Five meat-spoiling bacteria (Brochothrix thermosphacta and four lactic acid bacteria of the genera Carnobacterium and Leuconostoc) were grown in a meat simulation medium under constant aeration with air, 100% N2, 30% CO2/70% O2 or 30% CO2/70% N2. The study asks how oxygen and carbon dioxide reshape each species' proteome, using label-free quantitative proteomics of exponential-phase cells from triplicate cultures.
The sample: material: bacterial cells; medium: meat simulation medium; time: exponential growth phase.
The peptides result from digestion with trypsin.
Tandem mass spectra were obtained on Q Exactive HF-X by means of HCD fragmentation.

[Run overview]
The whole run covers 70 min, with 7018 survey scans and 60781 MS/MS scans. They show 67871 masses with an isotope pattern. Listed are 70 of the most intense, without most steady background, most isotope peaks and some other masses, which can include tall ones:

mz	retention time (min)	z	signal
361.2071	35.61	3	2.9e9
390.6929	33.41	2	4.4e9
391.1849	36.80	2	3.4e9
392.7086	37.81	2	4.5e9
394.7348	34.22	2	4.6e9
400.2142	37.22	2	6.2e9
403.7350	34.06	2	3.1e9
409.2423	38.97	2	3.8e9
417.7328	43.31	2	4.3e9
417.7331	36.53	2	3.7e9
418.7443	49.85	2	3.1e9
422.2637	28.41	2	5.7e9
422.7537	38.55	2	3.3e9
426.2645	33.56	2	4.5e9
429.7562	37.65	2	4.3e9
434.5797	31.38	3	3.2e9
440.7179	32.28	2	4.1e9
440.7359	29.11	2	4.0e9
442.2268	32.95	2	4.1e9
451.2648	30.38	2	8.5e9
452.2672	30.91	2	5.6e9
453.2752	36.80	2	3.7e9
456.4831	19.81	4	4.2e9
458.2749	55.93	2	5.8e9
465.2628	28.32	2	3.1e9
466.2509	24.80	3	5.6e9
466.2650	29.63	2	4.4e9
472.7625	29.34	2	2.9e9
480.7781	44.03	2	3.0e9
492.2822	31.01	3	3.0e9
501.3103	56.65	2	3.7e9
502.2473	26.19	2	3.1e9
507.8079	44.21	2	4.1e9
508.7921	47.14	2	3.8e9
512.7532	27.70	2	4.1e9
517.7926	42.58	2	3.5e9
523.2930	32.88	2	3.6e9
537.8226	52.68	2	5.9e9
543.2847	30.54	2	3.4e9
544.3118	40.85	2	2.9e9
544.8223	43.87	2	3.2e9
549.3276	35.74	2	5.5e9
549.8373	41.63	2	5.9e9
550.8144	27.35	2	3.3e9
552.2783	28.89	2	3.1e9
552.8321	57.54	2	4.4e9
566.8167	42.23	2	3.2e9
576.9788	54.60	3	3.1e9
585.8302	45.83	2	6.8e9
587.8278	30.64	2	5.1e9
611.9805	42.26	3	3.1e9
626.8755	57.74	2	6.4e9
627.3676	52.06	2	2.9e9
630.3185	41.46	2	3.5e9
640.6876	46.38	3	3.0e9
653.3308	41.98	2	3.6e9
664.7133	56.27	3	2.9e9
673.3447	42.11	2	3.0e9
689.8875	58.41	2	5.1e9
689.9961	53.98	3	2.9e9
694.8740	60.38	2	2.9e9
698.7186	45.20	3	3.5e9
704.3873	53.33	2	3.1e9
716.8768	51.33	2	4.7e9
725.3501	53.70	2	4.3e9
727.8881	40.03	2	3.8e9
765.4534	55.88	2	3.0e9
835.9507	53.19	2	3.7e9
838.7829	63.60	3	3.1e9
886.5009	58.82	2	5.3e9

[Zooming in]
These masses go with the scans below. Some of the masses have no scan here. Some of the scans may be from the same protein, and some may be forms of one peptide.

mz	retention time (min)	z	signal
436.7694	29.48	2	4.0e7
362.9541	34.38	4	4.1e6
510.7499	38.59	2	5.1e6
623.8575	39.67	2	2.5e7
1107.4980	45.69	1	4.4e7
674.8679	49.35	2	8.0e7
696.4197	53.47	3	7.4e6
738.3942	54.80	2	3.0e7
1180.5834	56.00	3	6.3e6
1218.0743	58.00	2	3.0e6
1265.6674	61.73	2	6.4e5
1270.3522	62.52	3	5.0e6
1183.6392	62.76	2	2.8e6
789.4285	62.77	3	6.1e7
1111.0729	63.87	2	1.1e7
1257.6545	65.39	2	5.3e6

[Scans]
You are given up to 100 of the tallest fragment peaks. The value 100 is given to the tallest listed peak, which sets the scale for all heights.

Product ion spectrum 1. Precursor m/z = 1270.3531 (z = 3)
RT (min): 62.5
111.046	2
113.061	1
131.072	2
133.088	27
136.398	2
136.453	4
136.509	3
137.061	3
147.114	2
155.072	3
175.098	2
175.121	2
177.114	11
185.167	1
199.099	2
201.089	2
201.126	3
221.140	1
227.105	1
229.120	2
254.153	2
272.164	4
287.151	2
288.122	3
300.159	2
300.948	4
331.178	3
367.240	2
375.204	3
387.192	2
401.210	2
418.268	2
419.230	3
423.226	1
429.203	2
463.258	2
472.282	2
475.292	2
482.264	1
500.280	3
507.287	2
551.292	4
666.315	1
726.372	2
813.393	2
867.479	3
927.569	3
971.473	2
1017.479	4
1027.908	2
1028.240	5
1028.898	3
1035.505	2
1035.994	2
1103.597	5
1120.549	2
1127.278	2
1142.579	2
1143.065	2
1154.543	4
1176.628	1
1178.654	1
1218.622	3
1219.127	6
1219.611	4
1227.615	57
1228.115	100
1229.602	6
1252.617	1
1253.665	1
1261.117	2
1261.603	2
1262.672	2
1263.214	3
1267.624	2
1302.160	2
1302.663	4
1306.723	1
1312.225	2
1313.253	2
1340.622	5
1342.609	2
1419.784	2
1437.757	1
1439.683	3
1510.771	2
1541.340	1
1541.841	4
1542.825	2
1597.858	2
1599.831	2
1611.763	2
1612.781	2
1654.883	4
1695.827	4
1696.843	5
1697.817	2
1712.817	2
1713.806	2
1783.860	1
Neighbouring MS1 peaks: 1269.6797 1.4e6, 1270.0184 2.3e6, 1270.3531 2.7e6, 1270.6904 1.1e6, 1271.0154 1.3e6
Hits:
* VLSEAPEPM(+15.99)TIVATGSYTN(+0.98)IALLIQNHPELISQIK at M+1 (toss-up, 50%)
* VLSEAPEPM(+15.99)TIVATGSYTNIALLIQNHPELISQIK at M+2 (long shot, 5%)
* something unlisted (toss-up, 45%)
Explained peaks under the best match: [(147.114, "y1"), (475.292, "y4"), (927.569, "y8"), (1178.654, "y10"), (1306.723, "y11"), (1419.784, "y12"), (1263.214, "y23(2+)"), (1541.841, "y28(2+)"), (1654.883, "y30(2+)"), (500.280, "b5"), (726.372, "b7"), (1599.831, "b16"), (1597.858, "y29-NH3(2+)"), (482.264, "b5-H2O"), (1437.757, "b14-H2O"), (185.167, "a2"), (472.282, "a5")]

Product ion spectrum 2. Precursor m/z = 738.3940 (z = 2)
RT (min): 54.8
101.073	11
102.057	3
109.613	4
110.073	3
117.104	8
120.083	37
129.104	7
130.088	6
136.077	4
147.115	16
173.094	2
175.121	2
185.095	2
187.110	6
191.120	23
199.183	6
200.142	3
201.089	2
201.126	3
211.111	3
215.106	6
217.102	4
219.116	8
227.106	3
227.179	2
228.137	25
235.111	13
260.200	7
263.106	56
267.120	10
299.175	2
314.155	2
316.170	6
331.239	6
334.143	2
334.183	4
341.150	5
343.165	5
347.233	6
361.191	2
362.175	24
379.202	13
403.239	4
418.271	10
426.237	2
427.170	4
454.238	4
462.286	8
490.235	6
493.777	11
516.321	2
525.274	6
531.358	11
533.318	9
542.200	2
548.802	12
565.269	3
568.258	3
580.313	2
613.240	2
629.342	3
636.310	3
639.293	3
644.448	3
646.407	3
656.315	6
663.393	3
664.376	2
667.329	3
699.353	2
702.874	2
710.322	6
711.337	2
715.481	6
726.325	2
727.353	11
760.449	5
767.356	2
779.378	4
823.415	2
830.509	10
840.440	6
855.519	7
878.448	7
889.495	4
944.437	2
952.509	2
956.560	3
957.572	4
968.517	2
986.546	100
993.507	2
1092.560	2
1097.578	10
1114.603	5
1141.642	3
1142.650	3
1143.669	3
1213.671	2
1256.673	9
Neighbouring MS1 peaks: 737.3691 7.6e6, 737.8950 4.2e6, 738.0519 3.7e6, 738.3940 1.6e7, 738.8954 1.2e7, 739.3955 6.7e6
Hits:
* FDVQPENLAMAIK (near certain, 99%)
Explained peaks: [(147.115, "y1"), (260.200, "y2"), (331.239, "y3"), (533.318, "y5"), (646.407, "y6"), (760.449, "y7"), (889.495, "y8"), (986.546, "y9"), (493.777, "y9(2+)"), (1114.603, "y10"), (1213.671, "y11"), (263.106, "b2"), (362.175, "b3"), (490.235, "b4"), (129.104, "y1-H2O"), (130.088, "y1-NH3"), (1097.578, "y10-NH3"), (548.802, "y10-H2O(2+)"), (235.111, "a2"), (334.183, "a3"), (187.110, "internal-DV-CO"), (200.142, "internal-VQ-CO"), (215.106, "internal-DV"), (227.106, "internal-PE"), (228.137, "internal-VQ"), (299.175, "internal-NLA"), (341.150, "internal-PEN"), (343.165, "internal-DVQ"), (454.238, "internal-VQPE"), (525.274, "internal-PENLA"), (656.315, "internal-PENLAM"), (101.073, "Imm-Q"), (102.057, "Imm-E"), (120.083, "Imm-F")]
Likely also present: LGEHNIDVLEGNEQFINAAK, 3+, precursor 737.72. Ions: y5 516.321, y6 663.393, b7 779.378, b8 878.448

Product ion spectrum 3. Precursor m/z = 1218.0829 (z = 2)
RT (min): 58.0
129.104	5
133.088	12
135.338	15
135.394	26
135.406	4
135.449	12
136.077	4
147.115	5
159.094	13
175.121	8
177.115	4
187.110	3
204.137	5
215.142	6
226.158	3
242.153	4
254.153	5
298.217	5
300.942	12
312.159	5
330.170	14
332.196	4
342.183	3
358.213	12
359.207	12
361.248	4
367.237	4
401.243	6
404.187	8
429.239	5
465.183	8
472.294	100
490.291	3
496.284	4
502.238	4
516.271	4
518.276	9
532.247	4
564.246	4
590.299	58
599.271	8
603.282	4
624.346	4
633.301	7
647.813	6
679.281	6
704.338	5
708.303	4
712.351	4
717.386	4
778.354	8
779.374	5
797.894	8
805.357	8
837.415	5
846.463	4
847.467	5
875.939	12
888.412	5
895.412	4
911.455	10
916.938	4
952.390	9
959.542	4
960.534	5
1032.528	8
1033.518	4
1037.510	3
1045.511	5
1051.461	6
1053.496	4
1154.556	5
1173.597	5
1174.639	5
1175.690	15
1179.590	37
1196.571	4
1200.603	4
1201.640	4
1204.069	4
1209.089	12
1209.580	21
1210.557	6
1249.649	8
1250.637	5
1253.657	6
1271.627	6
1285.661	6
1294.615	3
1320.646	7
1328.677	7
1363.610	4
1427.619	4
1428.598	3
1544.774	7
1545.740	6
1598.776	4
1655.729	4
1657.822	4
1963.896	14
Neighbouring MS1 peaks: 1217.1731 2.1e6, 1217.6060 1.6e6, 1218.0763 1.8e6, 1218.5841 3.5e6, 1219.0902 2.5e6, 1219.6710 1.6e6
Hits:
* DYWVDVITDGPAAGATVADTQNR (very likely, 90%)
Explained peaks: [(175.121, "y1"), (518.276, "y4"), (633.301, "y5"), (704.338, "y6"), (1032.528, "y10"), (1271.627, "y13"), (1328.677, "y14"), (1544.774, "y16"), (1657.822, "y17"), (465.183, "b3"), (564.246, "b4"), (679.281, "b5"), (778.354, "b6"), (1253.657, "y13-H2O"), (1209.089, "precursor-H2O(2+)"), (1209.580, "precursor-NH3(2+)"), (136.077, "Imm-Y"), (159.094, "Imm-W")]

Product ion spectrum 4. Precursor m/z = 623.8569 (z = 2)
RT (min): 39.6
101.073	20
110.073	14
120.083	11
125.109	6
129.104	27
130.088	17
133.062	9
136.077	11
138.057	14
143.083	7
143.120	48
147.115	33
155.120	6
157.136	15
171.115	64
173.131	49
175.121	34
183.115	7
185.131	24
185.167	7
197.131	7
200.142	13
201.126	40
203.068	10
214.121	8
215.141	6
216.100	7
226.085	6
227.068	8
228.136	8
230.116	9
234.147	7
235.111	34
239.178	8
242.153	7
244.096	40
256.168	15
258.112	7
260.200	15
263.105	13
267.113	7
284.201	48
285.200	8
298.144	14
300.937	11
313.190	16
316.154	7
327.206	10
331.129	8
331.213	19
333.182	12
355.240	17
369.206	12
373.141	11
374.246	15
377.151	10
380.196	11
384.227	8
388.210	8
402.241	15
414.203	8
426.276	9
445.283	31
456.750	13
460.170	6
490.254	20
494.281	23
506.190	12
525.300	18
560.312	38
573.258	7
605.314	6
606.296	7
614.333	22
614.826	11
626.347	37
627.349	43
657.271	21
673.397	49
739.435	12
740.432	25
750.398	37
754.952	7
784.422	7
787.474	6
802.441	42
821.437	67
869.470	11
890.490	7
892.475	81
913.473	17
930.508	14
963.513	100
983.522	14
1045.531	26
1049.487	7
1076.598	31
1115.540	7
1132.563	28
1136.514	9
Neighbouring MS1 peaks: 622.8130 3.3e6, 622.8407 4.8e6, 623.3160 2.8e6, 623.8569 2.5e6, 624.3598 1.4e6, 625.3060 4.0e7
Hits:
* AVIAAAQQYGVR (near certain, 99%)
Explained peaks: [(175.121, "y1"), (331.213, "y3"), (494.281, "y4"), (750.398, "y6"), (821.437, "y7"), (892.475, "y8"), (963.513, "y9"), (1076.598, "y10"), (171.115, "b2"), (284.201, "b3"), (355.240, "b4"), (426.276, "b5"), (605.314, "y5-NH3"), (143.120, "a2"), (214.121, "internal-AAA"), (256.168, "internal-IAA"), (327.206, "internal-IAAA"), (101.073, "Imm-Q"), (136.077, "Imm-Y")]
Likely also present: LSDQELDANIK, 2+, precursor 623.33. Ions: y1 147.115, b2 201.126, y2 260.200, b3 316.154, y3 374.246, y4 445.283, y5 560.312, b5 573.258, y6 673.397, y7 802.441, y8 930.508, y9 1045.531, y10 1132.563

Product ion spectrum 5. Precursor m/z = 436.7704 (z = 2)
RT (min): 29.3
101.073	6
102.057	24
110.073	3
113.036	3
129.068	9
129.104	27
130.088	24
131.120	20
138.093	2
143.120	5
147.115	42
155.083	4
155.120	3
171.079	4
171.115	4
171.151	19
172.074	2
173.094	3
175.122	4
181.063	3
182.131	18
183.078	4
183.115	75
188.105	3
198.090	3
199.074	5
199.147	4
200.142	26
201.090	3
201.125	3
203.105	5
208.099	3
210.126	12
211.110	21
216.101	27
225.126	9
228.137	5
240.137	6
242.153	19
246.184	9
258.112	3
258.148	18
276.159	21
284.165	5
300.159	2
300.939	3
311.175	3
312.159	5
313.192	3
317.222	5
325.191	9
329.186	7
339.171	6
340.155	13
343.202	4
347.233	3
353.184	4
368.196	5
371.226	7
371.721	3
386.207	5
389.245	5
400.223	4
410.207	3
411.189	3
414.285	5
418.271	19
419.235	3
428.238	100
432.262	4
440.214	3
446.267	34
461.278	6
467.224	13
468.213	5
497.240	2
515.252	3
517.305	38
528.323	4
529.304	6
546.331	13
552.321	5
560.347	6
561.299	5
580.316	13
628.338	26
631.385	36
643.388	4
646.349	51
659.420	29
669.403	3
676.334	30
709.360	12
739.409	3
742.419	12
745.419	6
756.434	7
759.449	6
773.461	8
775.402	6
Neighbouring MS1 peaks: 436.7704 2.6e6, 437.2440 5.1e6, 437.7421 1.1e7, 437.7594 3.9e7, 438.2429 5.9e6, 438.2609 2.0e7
Hits:
* LQAVNTVK (near certain, 99%)
Explained peaks: [(147.115, "y1"), (246.184, "y2"), (347.233, "y3"), (461.278, "y4"), (560.347, "y5"), (631.385, "y6"), (759.449, "y7"), (242.153, "b2"), (313.192, "b3"), (129.104, "y1-H2O"), (130.088, "y1-NH3"), (742.419, "y7-NH3"), (225.126, "b2-NH3"), (101.073, "Imm-Q")]

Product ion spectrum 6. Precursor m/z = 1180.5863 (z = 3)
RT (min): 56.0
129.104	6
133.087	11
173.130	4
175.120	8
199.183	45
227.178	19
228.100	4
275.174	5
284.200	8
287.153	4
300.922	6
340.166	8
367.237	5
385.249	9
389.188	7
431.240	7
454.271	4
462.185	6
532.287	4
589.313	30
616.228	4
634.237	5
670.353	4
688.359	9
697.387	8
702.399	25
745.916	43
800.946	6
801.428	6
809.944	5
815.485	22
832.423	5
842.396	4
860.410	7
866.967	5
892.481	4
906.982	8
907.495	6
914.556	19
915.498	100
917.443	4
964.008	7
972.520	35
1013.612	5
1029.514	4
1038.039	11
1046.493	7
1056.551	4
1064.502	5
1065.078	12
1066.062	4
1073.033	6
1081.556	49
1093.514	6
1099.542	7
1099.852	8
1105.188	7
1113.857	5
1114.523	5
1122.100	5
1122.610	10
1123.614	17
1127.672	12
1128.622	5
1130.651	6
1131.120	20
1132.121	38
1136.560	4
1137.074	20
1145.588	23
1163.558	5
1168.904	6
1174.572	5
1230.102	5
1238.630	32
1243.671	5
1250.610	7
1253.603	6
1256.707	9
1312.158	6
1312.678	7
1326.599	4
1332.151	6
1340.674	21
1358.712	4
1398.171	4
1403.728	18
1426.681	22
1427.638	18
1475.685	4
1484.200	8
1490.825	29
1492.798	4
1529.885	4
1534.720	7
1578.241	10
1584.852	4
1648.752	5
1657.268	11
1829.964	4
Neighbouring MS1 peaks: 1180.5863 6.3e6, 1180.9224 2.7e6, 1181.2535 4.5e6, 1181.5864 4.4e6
Hits:
* LIGTSTDGDGFWQSMNPNQPHENVVILGTGGAAR (near certain, 99%)
Explained peaks: [(175.120, "y1"), (431.240, "y5"), (532.287, "y6"), (589.313, "y7"), (702.399, "y8"), (815.485, "y9"), (914.556, "y10"), (1013.612, "y11"), (1127.672, "y12"), (1256.707, "y13"), (697.387, "y14(2+)"), (1490.825, "y15"), (745.916, "y15(2+)"), (809.944, "y16(2+)"), (866.967, "y17(2+)"), (1829.964, "y18"), (915.498, "y18(2+)"), (972.520, "y19(2+)"), (1038.039, "y20(2+)"), (1081.556, "y21(2+)"), (1145.588, "y22(2+)"), (1238.630, "y23(2+)"), (1312.158, "y24(2+)"), (1340.674, "y25(2+)"), (1398.171, "y26(2+)"), (1426.681, "y27(2+)"), (1484.200, "y28(2+)"), (1534.720, "y29(2+)"), (1578.241, "y30(2+)"), (1657.268, "y32(2+)"), (1105.188, "y32(3+)"), (227.178, "b2"), (284.200, "b3"), (385.249, "b4"), (688.359, "b7"), (860.410, "b9"), (917.443, "b10"), (1064.502, "b11"), (800.946, "y16-H2O(2+)"), (801.428, "y16-NH3(2+)"), (906.982, "y18-NH3(2+)"), (964.008, "y19-NH3(2+)"), (1029.514, "y20-NH3(2+)"), (1073.033, "y21-NH3(2+)"), (1137.074, "y22-NH3(2+)"), (1230.102, "y23-NH3(2+)"), (1332.151, "y25-NH3(2+)"), (1475.685, "y28-NH3(2+)"), (1648.752, "y32-NH3(2+)"), (367.237, "b4-H2O"), (454.271, "b5-H2O"), (670.353, "b7-H2O"), (842.396, "b9-H2O"), (1046.493, "b11-H2O"), (199.183, "a2"), (1174.572, "precursor-H2O(3+)"), (340.166, "internal-PNQ")]

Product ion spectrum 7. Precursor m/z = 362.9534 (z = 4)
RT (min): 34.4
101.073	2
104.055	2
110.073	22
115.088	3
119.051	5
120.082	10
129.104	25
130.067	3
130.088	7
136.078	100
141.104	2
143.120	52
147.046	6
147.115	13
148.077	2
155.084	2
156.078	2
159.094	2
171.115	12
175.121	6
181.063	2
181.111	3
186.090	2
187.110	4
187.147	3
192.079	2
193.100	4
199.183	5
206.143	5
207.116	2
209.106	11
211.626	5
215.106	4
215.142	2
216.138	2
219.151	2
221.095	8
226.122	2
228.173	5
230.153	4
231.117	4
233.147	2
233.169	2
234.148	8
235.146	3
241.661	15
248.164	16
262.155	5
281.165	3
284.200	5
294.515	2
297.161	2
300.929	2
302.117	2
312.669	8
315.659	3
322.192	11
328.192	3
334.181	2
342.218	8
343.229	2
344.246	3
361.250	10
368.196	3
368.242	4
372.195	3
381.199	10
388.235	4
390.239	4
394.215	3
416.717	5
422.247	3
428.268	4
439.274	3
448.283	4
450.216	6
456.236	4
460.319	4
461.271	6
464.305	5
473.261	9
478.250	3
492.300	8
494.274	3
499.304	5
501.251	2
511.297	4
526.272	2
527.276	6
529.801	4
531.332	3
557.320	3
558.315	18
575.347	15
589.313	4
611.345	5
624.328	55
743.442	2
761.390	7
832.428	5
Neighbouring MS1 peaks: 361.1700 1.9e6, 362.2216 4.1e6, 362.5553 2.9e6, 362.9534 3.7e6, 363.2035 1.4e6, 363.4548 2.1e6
Hits:
* AVYGLIAHPAGHSR (near certain, 99%)
Explained peaks: [(175.121, "y1"), (262.155, "y2"), (456.236, "y4"), (527.276, "y5"), (624.328, "y6"), (312.669, "y6(2+)"), (761.390, "y7"), (381.199, "y7(2+)"), (832.428, "y8"), (416.717, "y8(2+)"), (473.261, "y9(2+)"), (529.801, "y10(2+)"), (558.315, "y11(2+)"), (171.115, "b2"), (334.181, "b3"), (372.195, "y7-H2O(2+)"), (143.120, "a2"), (181.111, "internal-AH-CO"), (193.100, "internal-YG-CO"), (209.106, "internal-AH"), (221.095, "internal-YG"), (226.122, "internal-PAG"), (284.200, "internal-GLI"), (322.192, "internal-IAH"), (450.216, "internal-PAGHS"), (110.073, "Imm-H"), (136.078, "Imm-Y")]
Likely also present: VKNPADVLTK, 3+, precursor 362.22. Ions: y1 147.115, b2 228.173, y2 248.164, b3 342.218, y3 361.250, b4 439.274, y4 460.319, y5 575.347, y7 743.442

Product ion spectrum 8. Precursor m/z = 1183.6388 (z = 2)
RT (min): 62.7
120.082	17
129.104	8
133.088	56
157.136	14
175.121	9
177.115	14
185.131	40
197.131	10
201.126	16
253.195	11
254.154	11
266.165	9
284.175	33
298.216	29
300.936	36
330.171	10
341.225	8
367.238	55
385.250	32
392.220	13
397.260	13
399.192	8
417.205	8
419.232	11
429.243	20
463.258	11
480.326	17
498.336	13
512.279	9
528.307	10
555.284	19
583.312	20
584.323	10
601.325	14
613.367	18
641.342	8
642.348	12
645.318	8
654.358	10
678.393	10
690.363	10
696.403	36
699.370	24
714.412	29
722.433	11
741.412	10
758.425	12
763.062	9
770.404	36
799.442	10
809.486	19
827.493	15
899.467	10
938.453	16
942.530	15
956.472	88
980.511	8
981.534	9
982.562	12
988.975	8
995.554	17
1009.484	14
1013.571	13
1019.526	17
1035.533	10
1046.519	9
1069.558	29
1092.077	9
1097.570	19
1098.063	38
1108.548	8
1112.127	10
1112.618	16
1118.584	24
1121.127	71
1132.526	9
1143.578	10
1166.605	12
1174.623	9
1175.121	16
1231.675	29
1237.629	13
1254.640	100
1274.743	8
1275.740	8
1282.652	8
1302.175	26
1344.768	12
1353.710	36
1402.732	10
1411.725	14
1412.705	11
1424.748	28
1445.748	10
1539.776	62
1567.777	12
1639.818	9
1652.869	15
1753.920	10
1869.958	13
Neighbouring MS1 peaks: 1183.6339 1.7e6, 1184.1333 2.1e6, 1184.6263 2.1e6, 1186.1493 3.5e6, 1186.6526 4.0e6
Hits:
* ALLSLDTIDAVANIGEAGNMLHK (near certain, 99%)
Explained peaks: [(284.175, "y2"), (397.260, "y3"), (528.307, "y4"), (642.348, "y5"), (699.370, "y6"), (770.404, "y7"), (956.472, "y9"), (1069.558, "y10"), (1254.640, "y12"), (1353.710, "y13"), (1424.748, "y14"), (1539.776, "y15"), (1652.869, "y16"), (1753.920, "y17"), (185.131, "b2"), (298.216, "b3"), (385.250, "b4"), (498.336, "b5"), (613.367, "b6"), (714.412, "b7"), (827.493, "b8"), (942.530, "b9"), (1013.571, "b10"), (129.104, "y1-H2O"), (266.165, "y2-H2O"), (367.238, "b4-H2O"), (480.326, "b5-H2O"), (696.403, "b7-H2O"), (809.486, "b8-H2O"), (995.554, "b10-H2O"), (157.136, "a2"), (1174.623, "precursor-H2O(2+)"), (1175.121, "precursor-NH3(2+)"), (201.126, "internal-LS"), (330.171, "internal-LDT"), (417.205, "internal-SLDT"), (429.243, "internal-LSLD")]
Likely also present: IINATSQAGVEGNENLTVYGSTK, 2+, precursor 1183.61. Ions: b3 341.225, y4 392.220, y5 555.284, y6 654.358, b8 799.442, y15 1567.777

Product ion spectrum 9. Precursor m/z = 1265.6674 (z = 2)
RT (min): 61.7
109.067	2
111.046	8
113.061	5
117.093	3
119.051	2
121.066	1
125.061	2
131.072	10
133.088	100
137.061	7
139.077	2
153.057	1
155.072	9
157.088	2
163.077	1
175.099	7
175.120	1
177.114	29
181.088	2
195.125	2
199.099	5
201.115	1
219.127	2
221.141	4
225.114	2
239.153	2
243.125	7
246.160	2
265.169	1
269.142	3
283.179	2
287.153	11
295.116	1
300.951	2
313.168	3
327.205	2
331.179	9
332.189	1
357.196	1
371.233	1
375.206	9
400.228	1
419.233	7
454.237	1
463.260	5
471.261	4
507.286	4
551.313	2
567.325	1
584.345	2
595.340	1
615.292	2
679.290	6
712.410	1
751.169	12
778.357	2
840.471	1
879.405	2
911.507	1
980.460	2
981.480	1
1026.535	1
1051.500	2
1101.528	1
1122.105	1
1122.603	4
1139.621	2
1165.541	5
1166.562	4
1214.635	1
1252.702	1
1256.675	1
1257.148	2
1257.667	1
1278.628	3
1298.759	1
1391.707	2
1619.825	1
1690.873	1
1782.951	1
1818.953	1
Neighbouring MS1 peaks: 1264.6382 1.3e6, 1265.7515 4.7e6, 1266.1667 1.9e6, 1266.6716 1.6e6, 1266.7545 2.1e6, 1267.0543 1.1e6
Hits:
* ALTNALQQADLLINATTVGM(+15.99)NDAR (very likely, 90%)
Explained peaks: [(175.120, "y1"), (246.160, "y2"), (679.290, "y6"), (778.357, "y7"), (879.405, "y8"), (980.460, "y9"), (1051.500, "y10"), (1165.541, "y11"), (1278.628, "y12"), (1391.707, "y13"), (1619.825, "y15"), (1690.873, "y16"), (1818.953, "y17"), (400.228, "b4"), (471.261, "b5"), (584.345, "b6"), (712.410, "b7"), (840.471, "b8"), (911.507, "b9"), (1026.535, "b10"), (1139.621, "b11"), (1252.702, "b12"), (615.292, "y6-CH4SO"), (1214.635, "y12-CH4SO"), (454.237, "b5-NH3"), (567.325, "b6-NH3"), (1122.603, "b11-NH3"), (1256.675, "precursor-H2O(2+)"), (1257.148, "precursor-NH3(2+)")]

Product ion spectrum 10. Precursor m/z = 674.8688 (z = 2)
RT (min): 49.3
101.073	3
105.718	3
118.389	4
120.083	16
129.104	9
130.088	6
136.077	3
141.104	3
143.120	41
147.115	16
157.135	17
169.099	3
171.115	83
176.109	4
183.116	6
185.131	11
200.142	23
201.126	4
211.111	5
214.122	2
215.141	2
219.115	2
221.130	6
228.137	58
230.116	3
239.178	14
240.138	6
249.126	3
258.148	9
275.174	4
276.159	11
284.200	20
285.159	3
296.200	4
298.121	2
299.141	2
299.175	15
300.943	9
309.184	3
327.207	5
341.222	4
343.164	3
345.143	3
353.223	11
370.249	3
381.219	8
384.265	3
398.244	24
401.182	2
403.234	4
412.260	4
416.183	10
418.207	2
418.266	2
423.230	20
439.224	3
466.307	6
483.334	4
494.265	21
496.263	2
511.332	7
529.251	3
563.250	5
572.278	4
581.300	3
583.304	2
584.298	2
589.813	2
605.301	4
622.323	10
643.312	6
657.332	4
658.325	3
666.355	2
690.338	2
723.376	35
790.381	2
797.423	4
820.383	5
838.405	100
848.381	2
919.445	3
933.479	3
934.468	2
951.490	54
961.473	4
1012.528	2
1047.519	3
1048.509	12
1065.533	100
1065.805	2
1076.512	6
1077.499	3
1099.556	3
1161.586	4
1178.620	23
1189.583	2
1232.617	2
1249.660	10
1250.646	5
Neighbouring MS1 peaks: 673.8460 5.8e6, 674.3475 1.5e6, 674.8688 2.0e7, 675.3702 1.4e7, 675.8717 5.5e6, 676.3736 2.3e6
Hits:
* VAINIDTQAFEK (near certain, 99%)
Explained peaks: [(147.115, "y1"), (276.159, "y2"), (423.230, "y3"), (494.265, "y4"), (622.323, "y5"), (723.376, "y6"), (838.405, "y7"), (951.490, "y8"), (1065.533, "y9"), (1178.620, "y10"), (589.813, "y10(2+)"), (1249.660, "y11"), (171.115, "b2"), (284.200, "b3"), (398.244, "b4"), (511.332, "b5"), (129.104, "y1-H2O"), (130.088, "y1-NH3"), (258.148, "y2-H2O"), (605.301, "y5-NH3"), (933.479, "y8-H2O"), (934.468, "y8-NH3"), (1047.519, "y9-H2O"), (1048.509, "y9-NH3"), (1161.586, "y10-NH3"), (581.300, "y10-NH3(2+)"), (381.219, "b4-NH3"), (143.120, "a2"), (370.249, "a4"), (483.334, "a5"), (666.355, "precursor-NH3(2+)"), (157.135, "internal-AI-CO"), (185.131, "internal-AI"), (200.142, "internal-IN-CO"), (219.115, "internal-AF"), (228.137, "internal-IN"), (230.116, "internal-TQ"), (299.175, "internal-AIN"), (341.222, "internal-INI"), (343.164, "internal-NID"), (345.143, "internal-DTQ"), (412.260, "internal-AINI"), (416.183, "internal-DTQA"), (101.073, "Imm-Q"), (120.083, "Imm-F")]

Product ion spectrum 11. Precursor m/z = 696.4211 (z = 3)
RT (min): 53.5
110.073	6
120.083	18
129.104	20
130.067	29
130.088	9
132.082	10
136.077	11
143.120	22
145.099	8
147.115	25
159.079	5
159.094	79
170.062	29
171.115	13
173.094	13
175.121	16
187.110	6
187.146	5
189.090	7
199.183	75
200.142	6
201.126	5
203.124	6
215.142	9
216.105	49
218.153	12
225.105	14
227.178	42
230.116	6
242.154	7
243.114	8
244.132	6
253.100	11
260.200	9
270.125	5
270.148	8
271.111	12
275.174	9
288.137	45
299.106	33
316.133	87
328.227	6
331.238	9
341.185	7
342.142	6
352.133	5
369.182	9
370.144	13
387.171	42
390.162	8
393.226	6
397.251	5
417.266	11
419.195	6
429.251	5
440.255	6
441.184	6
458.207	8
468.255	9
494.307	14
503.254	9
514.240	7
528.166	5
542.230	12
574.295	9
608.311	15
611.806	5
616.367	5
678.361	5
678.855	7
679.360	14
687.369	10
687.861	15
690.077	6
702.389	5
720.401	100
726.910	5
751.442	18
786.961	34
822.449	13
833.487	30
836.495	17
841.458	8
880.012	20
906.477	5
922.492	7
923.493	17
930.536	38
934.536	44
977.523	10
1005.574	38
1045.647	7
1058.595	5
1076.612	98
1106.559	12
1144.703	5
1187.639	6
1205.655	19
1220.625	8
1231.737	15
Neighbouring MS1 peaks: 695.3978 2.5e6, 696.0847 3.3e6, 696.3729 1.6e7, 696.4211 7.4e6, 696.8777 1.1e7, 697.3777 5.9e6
Hits:
* LLTSVAGNVSVDKTTINLLK at M+1 (near certain, 99%)
Explained peaks: [(147.115, "y1"), (260.200, "y2"), (187.146, "y3(2+)"), (1045.647, "y9"), (1144.703, "y10"), (1231.737, "y11"), (751.442, "y14(2+)"), (786.961, "y15(2+)"), (836.495, "y16(2+)"), (880.012, "y17(2+)"), (930.536, "y18(2+)"), (227.178, "b2"), (328.227, "b3"), (129.104, "y1-H2O"), (130.088, "y1-NH3"), (397.251, "b4-H2O"), (199.183, "a2"), (690.077, "precursor-H2O(3+)")]

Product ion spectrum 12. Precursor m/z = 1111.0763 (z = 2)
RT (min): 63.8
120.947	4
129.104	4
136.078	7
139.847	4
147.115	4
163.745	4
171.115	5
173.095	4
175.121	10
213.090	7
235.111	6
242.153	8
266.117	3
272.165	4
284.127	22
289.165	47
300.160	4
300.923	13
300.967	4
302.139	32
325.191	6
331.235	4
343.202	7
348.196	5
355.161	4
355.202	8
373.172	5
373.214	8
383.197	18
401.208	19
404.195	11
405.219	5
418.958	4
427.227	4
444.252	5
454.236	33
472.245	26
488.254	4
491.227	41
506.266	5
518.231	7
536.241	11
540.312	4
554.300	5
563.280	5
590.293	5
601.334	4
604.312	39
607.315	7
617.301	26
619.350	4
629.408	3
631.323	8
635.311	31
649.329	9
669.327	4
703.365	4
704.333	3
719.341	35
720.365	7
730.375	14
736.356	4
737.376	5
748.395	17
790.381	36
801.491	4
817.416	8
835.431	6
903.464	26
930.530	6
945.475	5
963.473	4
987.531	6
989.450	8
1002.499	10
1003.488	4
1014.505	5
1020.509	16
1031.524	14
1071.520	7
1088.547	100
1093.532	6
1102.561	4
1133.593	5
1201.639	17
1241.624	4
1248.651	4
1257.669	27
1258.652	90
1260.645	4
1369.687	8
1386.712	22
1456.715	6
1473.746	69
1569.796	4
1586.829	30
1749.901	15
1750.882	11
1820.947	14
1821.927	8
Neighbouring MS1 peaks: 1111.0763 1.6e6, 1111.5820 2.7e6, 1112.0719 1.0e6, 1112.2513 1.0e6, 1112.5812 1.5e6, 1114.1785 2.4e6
Hits:
* ETAVAYLSQGIGQLADLSDNR (near certain, 99%)
Explained peaks: [(175.121, "y1"), (289.165, "y2"), (404.195, "y3"), (491.227, "y4"), (604.312, "y5"), (719.341, "y6"), (790.381, "y7"), (903.464, "y8"), (1031.524, "y9"), (1088.547, "y10"), (1201.639, "y11"), (1258.652, "y12"), (1386.712, "y13"), (1473.746, "y14"), (737.376, "y14(2+)"), (1586.829, "y15"), (1749.901, "y16"), (1820.947, "y17"), (302.139, "b3"), (401.208, "b4"), (472.245, "b5"), (635.311, "b6"), (748.395, "b7"), (835.431, "b8"), (1020.509, "b10"), (1133.593, "b11"), (1014.505, "y9-NH3"), (1071.520, "y10-NH3"), (1241.624, "y12-NH3"), (1369.687, "y13-NH3"), (1456.715, "y14-NH3"), (1569.796, "y15-NH3"), (213.090, "b2-H2O"), (284.127, "b3-H2O"), (383.197, "b4-H2O"), (454.236, "b5-H2O"), (617.301, "b6-H2O"), (817.416, "b8-H2O"), (945.475, "b9-H2O"), (1002.499, "b10-H2O"), (1003.488, "b10-NH3"), (373.214, "a4"), (444.252, "a5"), (607.315, "a6"), (1102.561, "precursor-NH3(2+)"), (171.115, "internal-AV"), (173.095, "internal-TA"), (235.111, "internal-AY"), (242.153, "internal-QL"), (272.165, "internal-TAV"), (300.160, "internal-LAD"), (343.202, "internal-TAVA"), (348.196, "internal-AYL"), (405.219, "internal-AVAY"), (136.078, "Imm-Y")]

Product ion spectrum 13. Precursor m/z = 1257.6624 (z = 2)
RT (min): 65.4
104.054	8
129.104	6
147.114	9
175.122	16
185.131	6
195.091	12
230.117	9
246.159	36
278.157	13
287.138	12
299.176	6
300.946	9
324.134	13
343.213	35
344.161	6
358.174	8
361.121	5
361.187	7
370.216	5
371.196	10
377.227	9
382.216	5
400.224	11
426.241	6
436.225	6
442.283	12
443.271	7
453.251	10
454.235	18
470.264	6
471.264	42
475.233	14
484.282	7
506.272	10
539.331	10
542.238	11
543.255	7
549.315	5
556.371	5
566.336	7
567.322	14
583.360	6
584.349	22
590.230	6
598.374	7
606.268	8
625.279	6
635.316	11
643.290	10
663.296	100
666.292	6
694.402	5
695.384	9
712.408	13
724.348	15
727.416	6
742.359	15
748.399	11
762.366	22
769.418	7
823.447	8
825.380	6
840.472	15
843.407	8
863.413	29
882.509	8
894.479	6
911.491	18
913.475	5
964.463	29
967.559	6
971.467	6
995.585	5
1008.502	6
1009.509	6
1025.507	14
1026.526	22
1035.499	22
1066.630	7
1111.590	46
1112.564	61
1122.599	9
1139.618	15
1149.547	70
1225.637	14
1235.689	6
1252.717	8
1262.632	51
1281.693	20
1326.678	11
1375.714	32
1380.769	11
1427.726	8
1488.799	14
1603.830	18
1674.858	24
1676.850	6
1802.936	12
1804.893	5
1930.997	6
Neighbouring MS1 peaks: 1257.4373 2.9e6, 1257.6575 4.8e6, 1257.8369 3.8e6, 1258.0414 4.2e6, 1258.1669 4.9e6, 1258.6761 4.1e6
Against scan 9, the neutral mass is about 16.01 Da lighter. Recurring here: scan 9's b6, b7, b8, b10, b11, b12, y1 and y2. Moved by the same mass: scan 9's y8 to 863.413, y9 to 964.463, y10 to 1035.499, y11 to 1149.547, y12 to 1262.632.
Hits:
* ALTNALQQADLLINATTVGMNDAR (very likely, 90%)
Explained peaks: [(175.122, "y1"), (246.159, "y2"), (361.187, "y3"), (475.233, "y4"), (606.268, "y5"), (663.296, "y6"), (762.366, "y7"), (863.413, "y8"), (964.463, "y9"), (1035.499, "y10"), (1149.547, "y11"), (1262.632, "y12"), (1375.714, "y13"), (1488.799, "y14"), (1603.830, "y15"), (1674.858, "y16"), (1802.936, "y17"), (1930.997, "y18"), (185.131, "b2"), (400.224, "b4"), (471.264, "b5"), (584.349, "b6"), (712.408, "b7"), (840.472, "b8"), (1026.526, "b10"), (1139.618, "b11"), (1252.717, "b12"), (344.161, "y3-NH3"), (382.216, "b4-H2O"), (453.251, "b5-H2O"), (454.235, "b5-NH3"), (566.336, "b6-H2O"), (567.322, "b6-NH3"), (694.402, "b7-H2O"), (695.384, "b7-NH3"), (823.447, "b8-NH3"), (894.479, "b9-NH3"), (1009.509, "b10-NH3"), (1122.599, "b11-NH3"), (1235.689, "b12-NH3"), (287.138, "internal-TNA"), (299.176, "internal-NAL"), (361.121, "internal-MND"), (370.216, "internal-LQQ"), (104.054, "Imm-M")]

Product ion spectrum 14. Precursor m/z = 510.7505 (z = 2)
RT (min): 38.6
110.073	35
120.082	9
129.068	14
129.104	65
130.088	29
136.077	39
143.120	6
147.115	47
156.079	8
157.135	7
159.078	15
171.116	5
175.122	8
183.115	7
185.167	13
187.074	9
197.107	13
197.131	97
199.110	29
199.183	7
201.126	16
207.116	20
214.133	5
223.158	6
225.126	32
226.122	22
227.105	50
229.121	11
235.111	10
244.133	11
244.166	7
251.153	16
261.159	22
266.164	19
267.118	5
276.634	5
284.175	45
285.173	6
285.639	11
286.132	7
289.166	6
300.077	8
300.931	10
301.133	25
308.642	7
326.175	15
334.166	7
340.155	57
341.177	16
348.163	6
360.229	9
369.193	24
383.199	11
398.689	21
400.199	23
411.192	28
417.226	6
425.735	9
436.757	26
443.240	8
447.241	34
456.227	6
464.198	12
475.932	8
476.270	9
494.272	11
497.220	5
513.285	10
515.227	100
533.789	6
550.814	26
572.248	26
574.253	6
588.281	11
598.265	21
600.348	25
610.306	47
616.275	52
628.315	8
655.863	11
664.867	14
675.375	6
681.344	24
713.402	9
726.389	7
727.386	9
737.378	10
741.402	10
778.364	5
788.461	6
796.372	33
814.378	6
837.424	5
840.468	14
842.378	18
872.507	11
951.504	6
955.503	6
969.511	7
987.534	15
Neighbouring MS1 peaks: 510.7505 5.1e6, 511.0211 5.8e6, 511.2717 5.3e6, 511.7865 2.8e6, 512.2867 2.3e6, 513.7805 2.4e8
Hits:
* (-17.03)-QIDAYYHK (near certain, 99%)
Explained peaks: [(147.115, "y1"), (284.175, "y2"), (447.241, "y3"), (610.306, "y4"), (681.344, "y5"), (341.177, "y5(2+)"), (796.372, "y6"), (398.689, "y6(2+)"), (225.126, "b2"), (340.155, "b3"), (411.192, "b4"), (574.253, "b5"), (129.104, "y1-H2O"), (130.088, "y1-NH3"), (266.164, "y2-H2O"), (778.364, "y6-H2O"), (207.116, "b2-H2O"), (197.131, "a2"), (383.199, "a4"), (464.198, "internal-YYH"), (110.073, "Imm-H"), (136.077, "Imm-Y")]
Likely also present: GRADDTPEVIDNRLEVNK, 4+, precursor 511.02. Ions: b2 214.133, y2 261.159, b3 285.173, y3 360.229, b4 400.199, b5 515.227, b6 616.275, b8 842.378, y7 872.507, y8 987.534

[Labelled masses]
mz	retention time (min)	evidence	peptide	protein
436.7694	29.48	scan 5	LQAVNTVK	aroE
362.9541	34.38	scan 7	AVYGLIAHPAGHSR	aroE
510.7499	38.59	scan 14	(-17.03)-QIDAYYHK	aroE
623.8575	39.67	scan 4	AVIAAAQQYGVR	aroE
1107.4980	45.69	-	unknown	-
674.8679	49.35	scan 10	VAINIDTQAFEK	rihC
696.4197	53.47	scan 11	LLTSVAGNVSVDKTTINLLK at M+1	rihC
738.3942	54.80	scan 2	FDVQPENLAMAIK	aroE
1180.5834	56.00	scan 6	LIGTSTDGDGFWQSMNPNQPHENVVILGTGGAAR	aroE
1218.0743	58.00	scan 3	DYWVDVITDGPAAGATVADTQNR	rihC
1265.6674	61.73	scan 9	ALTNALQQADLLINATTVGM(+15.99)NDAR	aroE
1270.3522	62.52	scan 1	VLSEAPEPM(+15.99)TIVATGSYTN(+0.98)IALLIQNHPELISQIK at M+1 (uncertain)	rihC, if the peptide is right
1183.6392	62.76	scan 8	ALLSLDTIDAVANIGEAGNMLHK	rihC
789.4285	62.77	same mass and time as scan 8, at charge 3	ALLSLDTIDAVANIGEAGNMLHK	rihC
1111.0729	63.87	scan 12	ETAVAYLSQGIGQLADLSDNR	aroE
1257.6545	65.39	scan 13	ALTNALQQADLLINATTVGMNDAR	aroE

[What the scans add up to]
- Scans 2, 4, 5, 6, 7, 9, 12, 13 and 14: 8 peptides of Shikimate dehydrogenase (NADP(+)) (aroE, A0AB35G0D1). These scans cover residues 2-15, 28-48, 82-89, 95-140 and 156-200 of its 275 residues.
- Scans 3, 8, 10 and 11: 4 peptides of Ribonucleoside hydrolase RihC (rihC, A0AB35FYY5). These scans cover residues 31-50, 194-216, 250-272 and 282-293 of its 310 residues. Scan 1 may belong here too.